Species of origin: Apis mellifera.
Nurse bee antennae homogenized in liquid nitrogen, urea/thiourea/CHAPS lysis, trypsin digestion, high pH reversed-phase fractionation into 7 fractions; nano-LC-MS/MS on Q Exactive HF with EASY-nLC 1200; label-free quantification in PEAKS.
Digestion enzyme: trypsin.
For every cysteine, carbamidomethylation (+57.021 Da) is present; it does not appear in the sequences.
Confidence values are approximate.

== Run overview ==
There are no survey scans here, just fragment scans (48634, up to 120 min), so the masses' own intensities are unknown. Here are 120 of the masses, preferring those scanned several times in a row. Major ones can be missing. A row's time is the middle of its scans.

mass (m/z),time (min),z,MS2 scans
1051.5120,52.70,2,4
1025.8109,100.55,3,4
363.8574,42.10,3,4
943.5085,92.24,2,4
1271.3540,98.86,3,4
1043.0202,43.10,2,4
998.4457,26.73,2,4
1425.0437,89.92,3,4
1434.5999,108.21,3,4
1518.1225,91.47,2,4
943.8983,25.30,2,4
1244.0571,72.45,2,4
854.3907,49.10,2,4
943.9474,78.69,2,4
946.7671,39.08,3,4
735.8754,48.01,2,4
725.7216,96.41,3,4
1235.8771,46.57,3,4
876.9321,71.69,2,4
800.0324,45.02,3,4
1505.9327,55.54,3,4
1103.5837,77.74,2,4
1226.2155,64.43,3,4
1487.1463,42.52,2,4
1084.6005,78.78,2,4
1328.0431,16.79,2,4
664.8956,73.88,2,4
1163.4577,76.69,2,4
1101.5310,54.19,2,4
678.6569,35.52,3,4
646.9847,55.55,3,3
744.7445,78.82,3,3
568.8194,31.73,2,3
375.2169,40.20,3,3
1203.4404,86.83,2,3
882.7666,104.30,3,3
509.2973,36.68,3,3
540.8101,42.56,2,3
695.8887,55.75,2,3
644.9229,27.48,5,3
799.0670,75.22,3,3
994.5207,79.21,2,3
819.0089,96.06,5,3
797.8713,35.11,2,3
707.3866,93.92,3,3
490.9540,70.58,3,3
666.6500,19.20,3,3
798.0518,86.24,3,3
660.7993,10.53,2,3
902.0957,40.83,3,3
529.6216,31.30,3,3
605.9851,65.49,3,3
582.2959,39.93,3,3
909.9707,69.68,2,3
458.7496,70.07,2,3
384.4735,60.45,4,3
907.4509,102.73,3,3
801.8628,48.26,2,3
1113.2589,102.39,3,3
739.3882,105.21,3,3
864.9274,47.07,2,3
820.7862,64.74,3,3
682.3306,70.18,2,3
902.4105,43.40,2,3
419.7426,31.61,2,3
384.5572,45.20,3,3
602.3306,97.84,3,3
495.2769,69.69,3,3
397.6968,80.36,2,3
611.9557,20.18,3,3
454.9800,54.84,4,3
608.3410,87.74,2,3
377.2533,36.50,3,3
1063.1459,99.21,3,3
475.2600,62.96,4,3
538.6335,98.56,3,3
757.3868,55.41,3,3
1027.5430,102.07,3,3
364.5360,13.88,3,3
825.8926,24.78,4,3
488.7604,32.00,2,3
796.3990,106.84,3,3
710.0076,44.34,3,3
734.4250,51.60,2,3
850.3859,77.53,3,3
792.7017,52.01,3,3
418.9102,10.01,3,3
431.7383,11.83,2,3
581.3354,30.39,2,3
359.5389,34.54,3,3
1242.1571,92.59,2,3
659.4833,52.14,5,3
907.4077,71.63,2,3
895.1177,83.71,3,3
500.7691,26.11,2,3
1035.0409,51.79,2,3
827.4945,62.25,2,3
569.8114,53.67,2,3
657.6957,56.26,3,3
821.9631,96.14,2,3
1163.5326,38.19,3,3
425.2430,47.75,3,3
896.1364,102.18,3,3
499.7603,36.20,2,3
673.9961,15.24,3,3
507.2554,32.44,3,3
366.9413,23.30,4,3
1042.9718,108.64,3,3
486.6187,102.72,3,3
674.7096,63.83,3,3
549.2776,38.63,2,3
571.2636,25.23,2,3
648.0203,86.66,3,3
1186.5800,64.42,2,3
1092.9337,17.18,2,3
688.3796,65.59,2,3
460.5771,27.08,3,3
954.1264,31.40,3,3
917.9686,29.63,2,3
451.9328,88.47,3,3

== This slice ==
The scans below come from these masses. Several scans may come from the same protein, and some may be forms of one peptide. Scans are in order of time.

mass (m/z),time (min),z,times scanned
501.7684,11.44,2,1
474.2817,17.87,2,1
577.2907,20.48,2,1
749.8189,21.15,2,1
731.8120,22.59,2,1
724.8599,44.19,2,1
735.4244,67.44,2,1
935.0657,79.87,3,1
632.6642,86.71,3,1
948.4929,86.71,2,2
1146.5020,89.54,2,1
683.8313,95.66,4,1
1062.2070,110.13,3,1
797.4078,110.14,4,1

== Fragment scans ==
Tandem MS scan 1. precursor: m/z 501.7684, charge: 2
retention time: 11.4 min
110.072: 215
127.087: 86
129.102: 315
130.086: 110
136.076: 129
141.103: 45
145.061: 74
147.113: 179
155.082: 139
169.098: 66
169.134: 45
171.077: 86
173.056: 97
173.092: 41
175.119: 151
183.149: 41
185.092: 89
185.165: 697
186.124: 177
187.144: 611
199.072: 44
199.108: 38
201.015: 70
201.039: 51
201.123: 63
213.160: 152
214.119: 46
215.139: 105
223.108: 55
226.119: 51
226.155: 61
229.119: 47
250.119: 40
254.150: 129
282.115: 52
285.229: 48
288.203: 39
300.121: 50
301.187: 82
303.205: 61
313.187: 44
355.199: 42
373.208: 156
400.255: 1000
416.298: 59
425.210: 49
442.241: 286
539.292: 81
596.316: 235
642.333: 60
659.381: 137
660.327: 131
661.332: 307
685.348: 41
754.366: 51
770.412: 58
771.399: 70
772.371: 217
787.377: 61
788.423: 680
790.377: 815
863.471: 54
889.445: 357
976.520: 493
Best match: IVECTPGVK
Certainty: 99%
Explained peaks:
| m/z | ion |
|---|---|
| 400.255 | y(4) |
| 790.377 | y(7) |
| 185.165 | a(2) |
| 889.445 | y(8) |
| 129.102 | y(1)-H2O |
| 661.332 | y(6) |
| 772.371 | y(7)-H2O |
| 147.113 | y(1) |
| 213.160 | b(2) |
| 254.150 | int PGV |
| 130.086 | y(1)-NH3 |
| 303.205 | y(3) |
| 355.199 | int TPGV |

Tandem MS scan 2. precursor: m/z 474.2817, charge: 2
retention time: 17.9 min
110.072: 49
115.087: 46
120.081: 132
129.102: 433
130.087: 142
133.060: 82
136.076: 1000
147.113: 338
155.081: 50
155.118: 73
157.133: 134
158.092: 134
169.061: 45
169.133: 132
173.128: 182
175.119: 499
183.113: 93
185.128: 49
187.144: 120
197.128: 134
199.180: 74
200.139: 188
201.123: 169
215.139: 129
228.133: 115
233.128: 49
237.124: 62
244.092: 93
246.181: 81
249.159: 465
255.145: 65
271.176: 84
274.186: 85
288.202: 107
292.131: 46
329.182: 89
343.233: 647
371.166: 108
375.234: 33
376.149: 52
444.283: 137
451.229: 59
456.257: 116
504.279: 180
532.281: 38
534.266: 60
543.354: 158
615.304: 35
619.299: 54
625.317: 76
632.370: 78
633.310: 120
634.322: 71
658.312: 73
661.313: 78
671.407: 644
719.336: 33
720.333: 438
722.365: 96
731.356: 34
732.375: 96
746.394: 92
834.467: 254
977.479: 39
Best match: LYGAVTPVK
Certainty: 99%
Explained peaks:
| m/z | ion |
|---|---|
| 136.076 | imm. Y |
| 343.233 | y(3) |
| 671.407 | y(7) |
| 249.159 | a(2) |
| 129.102 | y(1)-H2O |
| 147.113 | y(1) |
| 834.467 | y(8) |
| 173.128 | int VT-CO |
| 504.279 | b(5) |
| 201.123 | int VT |
| 543.354 | y(5) |
| 130.087 | y(1)-NH3 |
| 444.283 | y(4) |
| 197.128 | int PV |
| 169.133 | int PV-CO |
| 228.133 | int GAV |
| 183.113 | int VT-H2O |
| 329.182 | int GAVT |
| 246.181 | y(2) |
| 292.131 | int YGA |

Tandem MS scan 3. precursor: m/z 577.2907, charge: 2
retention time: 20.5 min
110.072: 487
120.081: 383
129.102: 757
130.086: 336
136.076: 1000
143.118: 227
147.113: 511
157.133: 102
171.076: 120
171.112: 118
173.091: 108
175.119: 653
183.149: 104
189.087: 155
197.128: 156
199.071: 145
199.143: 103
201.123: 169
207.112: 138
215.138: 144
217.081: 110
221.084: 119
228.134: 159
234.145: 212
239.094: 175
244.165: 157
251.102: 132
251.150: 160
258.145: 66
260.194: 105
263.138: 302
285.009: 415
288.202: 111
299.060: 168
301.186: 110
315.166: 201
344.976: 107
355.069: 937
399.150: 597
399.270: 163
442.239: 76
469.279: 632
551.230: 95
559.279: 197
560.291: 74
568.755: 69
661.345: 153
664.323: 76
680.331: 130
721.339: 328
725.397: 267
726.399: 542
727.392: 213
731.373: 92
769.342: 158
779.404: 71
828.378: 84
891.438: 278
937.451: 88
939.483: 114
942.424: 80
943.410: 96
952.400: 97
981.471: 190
Best match: YVAVGLSDDSK
Certainty: 99%
Explained peaks:
| m/z | ion |
|---|---|
| 136.076 | imm. Y |
| 129.102 | y(1)-H2O |
| 147.113 | y(1) |
| 130.086 | y(1)-NH3 |
| 721.339 | y(7) |
| 263.138 | b(2) |
| 891.438 | y(9) |
| 234.145 | y(2) |
| 228.134 | int AVG |
| 551.230 | y(5) |
| 664.323 | y(6) |
| 258.145 | int GLS |

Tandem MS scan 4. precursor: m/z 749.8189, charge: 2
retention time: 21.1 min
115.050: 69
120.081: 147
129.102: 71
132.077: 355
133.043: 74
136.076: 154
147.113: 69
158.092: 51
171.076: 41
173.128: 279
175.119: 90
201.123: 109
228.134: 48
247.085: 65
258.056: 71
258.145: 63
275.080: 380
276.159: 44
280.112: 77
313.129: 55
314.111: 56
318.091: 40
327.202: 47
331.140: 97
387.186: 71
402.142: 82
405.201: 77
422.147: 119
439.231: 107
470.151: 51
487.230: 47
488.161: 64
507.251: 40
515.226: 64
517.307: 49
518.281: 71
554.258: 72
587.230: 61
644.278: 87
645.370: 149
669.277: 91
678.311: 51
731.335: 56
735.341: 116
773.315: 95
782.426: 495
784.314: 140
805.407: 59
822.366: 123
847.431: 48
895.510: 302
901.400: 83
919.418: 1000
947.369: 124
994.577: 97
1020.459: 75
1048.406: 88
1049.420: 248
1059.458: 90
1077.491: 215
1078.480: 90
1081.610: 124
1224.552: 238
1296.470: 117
Best match: NCFGTPSGCIEEK
Certainty: 99%
Explained peaks:
| m/z | ion |
|---|---|
| 919.418 | y(8) |
| 275.080 | b(2) |
| 1224.552 | y(11) |
| 1077.491 | y(10) |
| 120.081 | imm. F |
| 822.366 | y(7) |
| 422.147 | b(3) |
| 735.341 | y(6) |
| 331.140 | int GCI |
| 901.400 | y(8)-H2O |
| 402.142 | int PSGC |
| 405.201 | y(3) |
| 1020.459 | y(9) |
| 133.043 | imm. C(cam) |
| 129.102 | y(1)-H2O |
| 387.186 | y(3)-H2O |
| 518.281 | y(4) |
| 258.056 | b(2)-NH3 |
| 147.113 | y(1) |
| 247.085 | a(2) |
| 515.226 | int PSGCI |
| 258.145 | y(2)-H2O |
| 678.311 | y(5) |
| 276.159 | y(2) |
Looks chimeric with: DSDTSVIHQQLTR (2+), giving y(1) 175.119, b(3) 318.091, y(4) 517.307, y(5) 645.370, y(6) 782.426, y(7) 895.510, y(8) 994.577, y(9) 1081.610

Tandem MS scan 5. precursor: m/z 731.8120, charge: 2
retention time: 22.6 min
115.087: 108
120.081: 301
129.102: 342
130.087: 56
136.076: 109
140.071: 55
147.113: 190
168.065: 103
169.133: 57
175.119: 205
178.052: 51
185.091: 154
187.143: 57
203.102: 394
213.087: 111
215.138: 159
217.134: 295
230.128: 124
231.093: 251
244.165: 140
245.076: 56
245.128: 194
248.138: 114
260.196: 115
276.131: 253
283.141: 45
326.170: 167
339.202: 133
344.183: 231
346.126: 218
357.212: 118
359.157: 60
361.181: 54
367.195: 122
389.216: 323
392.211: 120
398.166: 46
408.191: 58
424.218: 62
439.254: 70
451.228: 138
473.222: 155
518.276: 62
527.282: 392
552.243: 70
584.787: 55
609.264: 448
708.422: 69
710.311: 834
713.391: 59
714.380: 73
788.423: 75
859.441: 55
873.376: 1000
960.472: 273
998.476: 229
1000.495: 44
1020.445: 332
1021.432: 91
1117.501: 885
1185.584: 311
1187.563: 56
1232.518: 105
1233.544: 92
Best match: TEDPFYTGCGSTK
Certainty: 99%
Explained peaks:
| m/z | ion |
|---|---|
| 873.376 | y(8) |
| 1117.501 | y(10) |
| 710.311 | y(7) |
| 609.264 | y(6) |
| 203.102 | a(2) |
| 129.102 | y(1)-H2O |
| 1020.445 | y(9) |
| 120.081 | imm. F |
| 217.134 | int PF-CO |
| 231.093 | b(2) |
| 346.126 | b(3) |
| 245.128 | int PF |
| 147.113 | y(1) |
| 392.211 | y(4) |
| 213.087 | b(2)-H2O |
| 136.076 | imm. Y |
| 1232.518 | y(11) |
| 552.243 | y(5) |
| 408.191 | int PFY |
| 130.087 | y(1)-NH3 |
| 245.076 | int ED |
Looks chimeric with: QFPQGDQTVVGER (2+), giving y(1) 175.119, b(2) 276.131, y(3) 361.181, y(7) 788.423, y(9) 960.472, y(11) 1185.584

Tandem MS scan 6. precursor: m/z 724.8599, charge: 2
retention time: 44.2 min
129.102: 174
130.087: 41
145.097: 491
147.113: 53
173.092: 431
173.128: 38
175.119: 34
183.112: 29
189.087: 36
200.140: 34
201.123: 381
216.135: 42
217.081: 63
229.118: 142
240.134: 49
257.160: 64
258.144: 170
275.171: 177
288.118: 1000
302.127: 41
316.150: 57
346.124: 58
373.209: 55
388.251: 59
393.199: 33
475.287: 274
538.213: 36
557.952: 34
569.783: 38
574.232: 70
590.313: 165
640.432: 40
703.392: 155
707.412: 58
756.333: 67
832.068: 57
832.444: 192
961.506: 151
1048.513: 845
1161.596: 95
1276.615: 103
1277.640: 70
Best match: TADISEELDSIQK
Certainty: 99%
Explained peaks:
| m/z | ion |
|---|---|
| 288.118 | b(3) |
| 1048.513 | y(9) |
| 145.097 | a(2) |
| 173.092 | b(2) |
| 201.123 | int IS |
| 475.287 | y(4) |
| 832.444 | y(7) |
| 275.171 | y(2) |
| 129.102 | y(1)-H2O |
| 258.144 | y(2)-NH3 |
| 590.313 | y(5) |
| 703.392 | y(6) |
| 229.118 | int DI |
| 1276.615 | y(11) |
| 1161.596 | y(10) |
| 257.160 | y(2)-H2O |
| 217.081 | int SE |
| 388.251 | y(3) |
| 346.124 | int SEE |
| 316.150 | int DIS |
| 147.113 | y(1) |
| 130.087 | y(1)-NH3 |
| 173.128 | int IS-CO |
| 189.087 | int SE-CO |
| 183.112 | int IS-H2O |

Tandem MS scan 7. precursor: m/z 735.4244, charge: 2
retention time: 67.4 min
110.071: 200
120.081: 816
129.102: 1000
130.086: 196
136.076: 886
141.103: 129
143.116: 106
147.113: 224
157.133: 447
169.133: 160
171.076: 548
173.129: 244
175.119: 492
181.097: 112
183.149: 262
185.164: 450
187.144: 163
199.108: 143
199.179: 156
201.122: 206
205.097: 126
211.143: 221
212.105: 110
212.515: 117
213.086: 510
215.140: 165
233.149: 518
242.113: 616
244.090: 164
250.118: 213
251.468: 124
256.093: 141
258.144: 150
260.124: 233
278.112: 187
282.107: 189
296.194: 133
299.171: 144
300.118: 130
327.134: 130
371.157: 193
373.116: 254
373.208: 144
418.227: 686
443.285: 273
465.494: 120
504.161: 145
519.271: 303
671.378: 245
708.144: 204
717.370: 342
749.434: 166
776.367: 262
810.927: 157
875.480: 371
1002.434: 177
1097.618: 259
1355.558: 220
Best match: TSAIANLKPMPITI
Certainty: 90%
Explained peaks:
| m/z | ion |
|---|---|
| 242.113 | b(3)-H2O |
| 171.076 | b(2)-H2O |
| 233.149 | y(2) |
| 443.285 | y(4) |
| 671.378 | b(7) |
| 260.124 | b(3) |
| 215.140 | y(2)-H2O |
| 373.208 | b(4) |

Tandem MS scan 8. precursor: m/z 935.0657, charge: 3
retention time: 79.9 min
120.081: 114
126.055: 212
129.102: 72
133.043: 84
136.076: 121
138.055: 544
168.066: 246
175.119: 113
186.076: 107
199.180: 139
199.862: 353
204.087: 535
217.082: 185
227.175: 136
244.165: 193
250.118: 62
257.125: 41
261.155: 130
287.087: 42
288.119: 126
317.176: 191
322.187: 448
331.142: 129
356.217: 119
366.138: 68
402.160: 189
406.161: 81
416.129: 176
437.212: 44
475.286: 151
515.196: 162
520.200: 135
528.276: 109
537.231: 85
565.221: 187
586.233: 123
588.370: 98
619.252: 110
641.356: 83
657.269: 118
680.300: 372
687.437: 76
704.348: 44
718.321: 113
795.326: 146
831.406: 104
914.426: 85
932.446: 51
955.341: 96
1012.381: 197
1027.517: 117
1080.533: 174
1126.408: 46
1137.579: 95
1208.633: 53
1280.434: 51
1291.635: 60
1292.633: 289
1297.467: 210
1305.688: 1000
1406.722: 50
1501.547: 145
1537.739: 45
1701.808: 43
Best match: LSQQALIDCSWGFGNNGCDGGEDFR
Certainty: 99%
Explained peaks:
| m/z | ion |
|---|---|
| 322.187 | y(2) |
| 680.300 | y(6) |
| 1297.467 | y(12) |
| 1012.381 | y(9) |
| 795.326 | y(7) |
| 1501.547 | y(14) |
| 120.081 | imm. F |
| 175.119 | y(1) |
| 528.276 | b(5) |
| 955.341 | y(8) |
| 133.043 | imm. C(cam) |
| 641.356 | b(6) |
| 1280.434 | y(12)-NH3 |
| 1126.408 | y(10) |
| 437.212 | y(3) |
Looks chimeric with: TDANYPAGFMDVITINK (2+), giving b(2) 217.082, y(2) 261.155, b(3) 288.119, b(4) 402.160, y(4) 475.286, b(5) 565.221, y(5) 588.370, y(6) 687.437, y(11) 1208.633, y(12) 1305.688

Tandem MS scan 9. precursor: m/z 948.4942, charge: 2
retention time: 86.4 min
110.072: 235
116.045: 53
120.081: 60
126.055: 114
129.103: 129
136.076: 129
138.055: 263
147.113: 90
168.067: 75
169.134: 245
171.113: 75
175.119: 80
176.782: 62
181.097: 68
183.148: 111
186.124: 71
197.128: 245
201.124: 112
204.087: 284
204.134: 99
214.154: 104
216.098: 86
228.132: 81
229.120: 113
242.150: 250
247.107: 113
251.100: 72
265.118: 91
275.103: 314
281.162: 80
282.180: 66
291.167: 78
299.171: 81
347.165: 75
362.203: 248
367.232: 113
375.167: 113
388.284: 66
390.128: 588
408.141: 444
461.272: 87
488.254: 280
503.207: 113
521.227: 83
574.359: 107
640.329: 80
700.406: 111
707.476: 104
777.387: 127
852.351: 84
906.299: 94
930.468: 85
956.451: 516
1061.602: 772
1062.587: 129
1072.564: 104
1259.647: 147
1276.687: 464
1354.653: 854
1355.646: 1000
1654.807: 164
Best match: EYDLVNTPYNLLVASGK
Certainty: 99%
Explained peaks:
| m/z | ion |
|---|---|
| 1061.602 | y(10) |
| 390.128 | b(3)-H2O |
| 1276.687 | y(12) |
| 408.141 | b(3) |
| 275.103 | b(2)-H2O |
| 488.254 | int PYNL |
| 362.203 | y(4) |
| 129.103 | y(1)-H2O |
| 136.076 | imm. Y |
| 375.167 | int PYN |
| 700.406 | int PYNLLV |
| 574.359 | y(6) |
| 204.134 | y(2) |
| 265.118 | a(2) |
| 147.113 | y(1) |
| 461.272 | y(5) |
| 216.098 | int ASG |
| 521.227 | b(4) |
| 291.167 | y(3) |
| 186.124 | y(2)-H2O |

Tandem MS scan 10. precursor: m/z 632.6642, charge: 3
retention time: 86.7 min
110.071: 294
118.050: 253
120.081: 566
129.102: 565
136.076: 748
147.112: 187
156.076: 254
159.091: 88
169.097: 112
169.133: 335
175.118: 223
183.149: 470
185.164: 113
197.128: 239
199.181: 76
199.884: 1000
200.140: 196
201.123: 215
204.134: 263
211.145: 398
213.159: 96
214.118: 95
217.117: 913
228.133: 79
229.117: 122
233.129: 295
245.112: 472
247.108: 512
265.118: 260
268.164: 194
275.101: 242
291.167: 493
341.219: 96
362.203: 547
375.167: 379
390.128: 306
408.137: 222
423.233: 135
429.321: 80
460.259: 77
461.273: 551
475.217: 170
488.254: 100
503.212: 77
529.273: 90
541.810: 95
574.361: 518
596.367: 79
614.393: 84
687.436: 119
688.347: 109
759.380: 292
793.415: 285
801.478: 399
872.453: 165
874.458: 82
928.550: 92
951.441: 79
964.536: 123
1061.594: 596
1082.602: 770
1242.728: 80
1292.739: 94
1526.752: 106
Same neutral mass as scan 9, in a different charge state and at about the same time. The peaks in common include that scan's b(3), y(1), y(2), y(3), y(4), y(5), y(6) and y(10).
Best match: EYDLVNTPYNLLVASGK
Certainty: 99%
Explained peaks:
| m/z | ion |
|---|---|
| 136.076 | imm. Y |
| 1061.594 | y(10) |
| 129.102 | y(1)-H2O |
| 461.273 | y(5) |
| 362.203 | y(4) |
| 574.361 | y(6) |
| 291.167 | y(3) |
| 801.478 | y(8) |
| 375.167 | int PYN |
| 390.128 | b(3)-H2O |
| 204.134 | y(2) |
| 265.118 | a(2) |
| 275.101 | b(2)-H2O |
| 408.137 | b(3) |
| 147.112 | y(1) |
| 964.536 | y(9) |
| 687.436 | y(7) |
| 341.219 | int NLL |
| 503.212 | b(4)-H2O |

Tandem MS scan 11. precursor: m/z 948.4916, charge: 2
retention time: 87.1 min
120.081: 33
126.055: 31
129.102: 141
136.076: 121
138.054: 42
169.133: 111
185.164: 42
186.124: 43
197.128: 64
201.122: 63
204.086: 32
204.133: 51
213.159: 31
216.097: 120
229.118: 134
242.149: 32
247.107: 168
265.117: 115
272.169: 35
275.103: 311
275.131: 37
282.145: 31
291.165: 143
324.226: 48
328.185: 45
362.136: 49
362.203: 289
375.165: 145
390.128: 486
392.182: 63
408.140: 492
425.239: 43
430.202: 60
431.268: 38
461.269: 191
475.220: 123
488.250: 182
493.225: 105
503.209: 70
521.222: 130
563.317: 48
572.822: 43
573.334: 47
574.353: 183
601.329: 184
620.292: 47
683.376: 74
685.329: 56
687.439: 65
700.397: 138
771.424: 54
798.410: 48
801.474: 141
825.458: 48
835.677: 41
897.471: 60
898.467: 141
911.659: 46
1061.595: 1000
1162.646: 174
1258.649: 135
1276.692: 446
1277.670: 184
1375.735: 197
The same neutral mass as scan 10, in a different charge state and at about the same time. The peaks in common include that scan's y(2), y(3), y(4), y(5), y(6), y(7), y(8) and y(10).
Best match: EYDLVNTPYNLLVASGK
Certainty: 99%
Explained peaks:
| m/z | ion |
|---|---|
| 1061.595 | y(10) |
| 408.140 | b(3) |
| 390.128 | b(3)-H2O |
| 1276.692 | y(12) |
| 275.103 | b(2)-H2O |
| 362.203 | y(4) |
| 1375.735 | y(13) |
| 461.269 | y(5) |
| 601.329 | int PYNLL |
| 574.353 | y(6) |
| 488.250 | int PYNL |
| 1162.646 | y(11) |
| 375.165 | int PYN |
| 291.165 | y(3) |
| 129.102 | y(1)-H2O |
| 801.474 | y(8) |
| 700.397 | int PYNLLV |
| 229.118 | int DL |
| 521.222 | b(4) |
| 136.076 | imm. Y |
| 216.097 | int NT |
| 265.117 | a(2) |
| 493.225 | a(4) |
| 503.209 | b(4)-H2O |
| 687.439 | y(7) |
| 201.122 | int DL-CO |
| 392.182 | int YDL |
| 204.133 | y(2) |
| 620.292 | b(5) |
| 328.185 | int DLV |
| 572.822 | y(11)-H2O 2+ |
| 186.124 | y(2)-H2O |
| 185.164 | int LV-CO |
| 213.159 | int LV |

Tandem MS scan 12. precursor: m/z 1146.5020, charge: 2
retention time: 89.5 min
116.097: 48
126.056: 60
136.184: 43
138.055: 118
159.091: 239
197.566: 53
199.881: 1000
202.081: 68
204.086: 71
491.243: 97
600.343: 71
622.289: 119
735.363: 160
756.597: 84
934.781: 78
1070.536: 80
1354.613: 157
Best match: NSWSNYWGNDGYILMSQEK
Certainty: 90%
Explained peaks:
| m/z | ion |
|---|---|
| 159.091 | imm. W |
| 735.363 | y(6) |
| 1354.613 | y(12) |
| 622.289 | y(5) |
| 491.243 | y(4) |
| 202.081 | b(2) |

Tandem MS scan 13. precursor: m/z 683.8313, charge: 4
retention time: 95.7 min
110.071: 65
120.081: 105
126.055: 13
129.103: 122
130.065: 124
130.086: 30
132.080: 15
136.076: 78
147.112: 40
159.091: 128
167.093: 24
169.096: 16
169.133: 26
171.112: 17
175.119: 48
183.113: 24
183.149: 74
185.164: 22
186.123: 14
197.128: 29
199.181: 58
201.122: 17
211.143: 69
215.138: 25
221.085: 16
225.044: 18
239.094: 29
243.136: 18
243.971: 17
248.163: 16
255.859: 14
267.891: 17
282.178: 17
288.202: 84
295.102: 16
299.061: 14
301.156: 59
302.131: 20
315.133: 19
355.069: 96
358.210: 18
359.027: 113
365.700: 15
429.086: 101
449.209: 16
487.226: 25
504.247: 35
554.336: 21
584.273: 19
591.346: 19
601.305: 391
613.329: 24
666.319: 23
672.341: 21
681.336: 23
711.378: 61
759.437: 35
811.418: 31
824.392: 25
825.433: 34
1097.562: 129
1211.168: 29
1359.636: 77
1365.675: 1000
Best match: LLQNLQEHDMHVMGIDWAPNTNR
Certainty: 90%
Explained peaks:
| m/z | ion |
|---|---|
| 601.305 | y(5) |
| 159.091 | imm. W |
| 1359.636 | b(11) |
| 110.071 | imm. H |
| 301.156 | y(5) 2+ |
| 199.181 | a(2) |
| 175.119 | y(1) |
| 504.247 | y(4) |
| 487.226 | y(8) 2+ |
| 672.341 | y(6) |
| 584.273 | y(5)-NH3 |

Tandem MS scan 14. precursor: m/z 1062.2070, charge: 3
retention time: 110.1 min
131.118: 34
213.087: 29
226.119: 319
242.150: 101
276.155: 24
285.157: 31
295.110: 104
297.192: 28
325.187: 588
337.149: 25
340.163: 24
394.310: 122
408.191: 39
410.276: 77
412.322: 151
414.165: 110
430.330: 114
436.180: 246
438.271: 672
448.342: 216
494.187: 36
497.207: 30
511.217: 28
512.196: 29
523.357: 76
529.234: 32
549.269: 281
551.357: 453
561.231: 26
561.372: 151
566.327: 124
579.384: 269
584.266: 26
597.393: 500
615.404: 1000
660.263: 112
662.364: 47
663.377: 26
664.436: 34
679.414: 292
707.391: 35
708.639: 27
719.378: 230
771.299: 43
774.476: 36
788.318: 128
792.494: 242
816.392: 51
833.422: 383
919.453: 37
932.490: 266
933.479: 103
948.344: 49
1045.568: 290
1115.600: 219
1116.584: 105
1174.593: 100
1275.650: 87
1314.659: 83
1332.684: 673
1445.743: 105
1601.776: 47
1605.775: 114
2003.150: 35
Best match: IQPQVIIPDTTNMQCIGTEIVNGLLCEK
Certainty: 99%
Explained peaks:
| m/z | ion |
|---|---|
| 1332.684 | y(12) |
| 438.271 | int PQVI |
| 325.187 | int PQV |
| 551.357 | int PQVII |
| 833.422 | y(7) |
| 679.414 | b(6) |
| 1045.568 | y(9) |
| 549.269 | y(4) |
| 932.490 | y(8) |
| 436.180 | y(3) |
| 792.494 | b(7) |
| 719.378 | y(6) |
| 566.327 | b(5) |
| 1605.775 | y(14) |
| 660.263 | int PDTTNM |
| 1445.743 | y(13) |
| 242.150 | b(2) |
| 1174.593 | y(10) |
| 1275.650 | y(11) |
| 1314.659 | y(12)-H2O |
| 816.392 | y(7)-NH3 |
| 662.364 | y(5) |
| 774.476 | b(7)-H2O |
| 285.157 | int NGL |
| 276.155 | y(2) |

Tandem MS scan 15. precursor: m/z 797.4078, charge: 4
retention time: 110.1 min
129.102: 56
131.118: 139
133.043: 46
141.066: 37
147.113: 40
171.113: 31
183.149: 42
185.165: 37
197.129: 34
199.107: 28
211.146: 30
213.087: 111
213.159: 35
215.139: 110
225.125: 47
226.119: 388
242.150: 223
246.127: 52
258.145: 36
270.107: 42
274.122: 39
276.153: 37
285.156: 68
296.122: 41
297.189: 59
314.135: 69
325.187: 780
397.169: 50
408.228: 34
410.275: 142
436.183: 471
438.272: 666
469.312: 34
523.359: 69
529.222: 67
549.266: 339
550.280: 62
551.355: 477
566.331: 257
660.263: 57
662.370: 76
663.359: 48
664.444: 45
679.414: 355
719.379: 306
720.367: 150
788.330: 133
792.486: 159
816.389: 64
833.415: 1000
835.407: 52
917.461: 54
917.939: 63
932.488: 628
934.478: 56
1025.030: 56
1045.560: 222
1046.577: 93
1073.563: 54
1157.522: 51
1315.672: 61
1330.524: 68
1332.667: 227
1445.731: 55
Best match: IQPQVIIPDTTNMQCIGTEIVNGLLCEK via the M+2 peak
Certainty: 85%
Explained peaks:
| m/z | ion |
|---|---|
| 833.415 | y(7) |
| 325.187 | int PQV |
| 438.272 | int PQVI |
| 932.488 | y(8) |
| 551.355 | int PQVII |
| 436.183 | y(3) |
| 226.119 | int QP |
| 679.414 | b(6) |
| 549.266 | y(4) |
| 719.379 | y(6) |
| 566.331 | b(5) |
| 1332.667 | y(12) |
| 242.150 | b(2) |
| 1045.560 | y(9) |
| 792.486 | b(7) |
| 213.087 | int PD |
| 314.135 | int PDT |
| 285.156 | int NGL |
| 529.222 | int PDTTN |
| 816.389 | y(7)-NH3 |
| 1315.672 | y(12)-NH3 |
| 660.263 | int PDTTNM |
| 129.102 | y(1)-H2O |
| 246.127 | int CI-CO |
| 225.125 | b(2)-NH3 |
| 133.043 | imm. C(cam) |
| 296.122 | int PDT-H2O |
| 147.113 | y(1) |
| 274.122 | int CI |
| 185.165 | int VI-CO |
| 276.153 | y(2) |
| 258.145 | y(2)-H2O |
| 213.159 | int VI |
| 171.113 | int IG |

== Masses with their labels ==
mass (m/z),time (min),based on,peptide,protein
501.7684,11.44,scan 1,IVECTPGVK,Ferric-chelate reductase 1 homolog isoform X1 (A0A7M7R890)
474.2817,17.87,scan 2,LYGAVTPVK,Digestive cysteine proteinase 1 (A0A7M7GQ25)
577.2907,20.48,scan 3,YVAVGLSDDSK,Ferric-chelate reductase 1 homolog isoform X1 (A0A7M7R890)
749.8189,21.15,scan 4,NCFGTPSGCIEEK,Ferric-chelate reductase 1 homolog isoform X1 (A0A7M7R890)
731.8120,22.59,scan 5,TEDPFYTGCGSTK,Ferric-chelate reductase 1 homolog isoform X1 (A0A7M7R890)
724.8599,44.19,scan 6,TADISEELDSIQK,Tret1
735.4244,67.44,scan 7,TSAIANLKPMPITI,Tret1
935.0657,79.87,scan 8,LSQQALIDCSWGFGNNGCDGGEDFR,Digestive cysteine proteinase 1 (A0A7M7GQ25)
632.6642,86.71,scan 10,EYDLVNTPYNLLVASGK,Ferric-chelate reductase 1 homolog isoform X1 (A0A7M7R890)
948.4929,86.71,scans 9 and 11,EYDLVNTPYNLLVASGK,Ferric-chelate reductase 1 homolog isoform X1 (A0A7M7R890)
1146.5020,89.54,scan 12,NSWSNYWGNDGYILMSQEK,Digestive cysteine proteinase 1 (A0A7M7GQ25)
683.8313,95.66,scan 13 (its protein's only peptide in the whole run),LLQNLQEHDMHVMGIDWAPNTNR,Actin-related protein 2/3 complex subunit (A0A7M7R4X5) (rests on one peptide)
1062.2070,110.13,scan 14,IQPQVIIPDTTNMQCIGTEIVNGLLCEK,Digestive cysteine proteinase 1 (A0A7M7GQ25)
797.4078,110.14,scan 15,IQPQVIIPDTTNMQCIGTEIVNGLLCEK via the M+2 peak,Digestive cysteine proteinase 1 (A0A7M7GQ25)

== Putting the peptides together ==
- Scans 1, 3, 4, 5, 9, 10 and 11: 5 peptides of Ferric-chelate reductase 1 homolog isoform X1 (LOC413128, A0A7M7R890). These scans cover residues 103-111, 199-224, 250-260 and 326-342 of its 623 residues.
- Scans 2, 8, 12, 14 and 15: 4 peptides of Digestive cysteine proteinase 1 (LOC409517, A0A7M7GQ25). These scans cover residues 109-136, 339-347, 378-402 and 517-535 of its 549 residues.
- Scans 6 and 7: 2 peptides of Facilitated trehalose transporter Tret1 isoform X1 (Tret1, A0A7M7LPV3). These scans cover residues 384-396 and 628-641 of its 641 residues.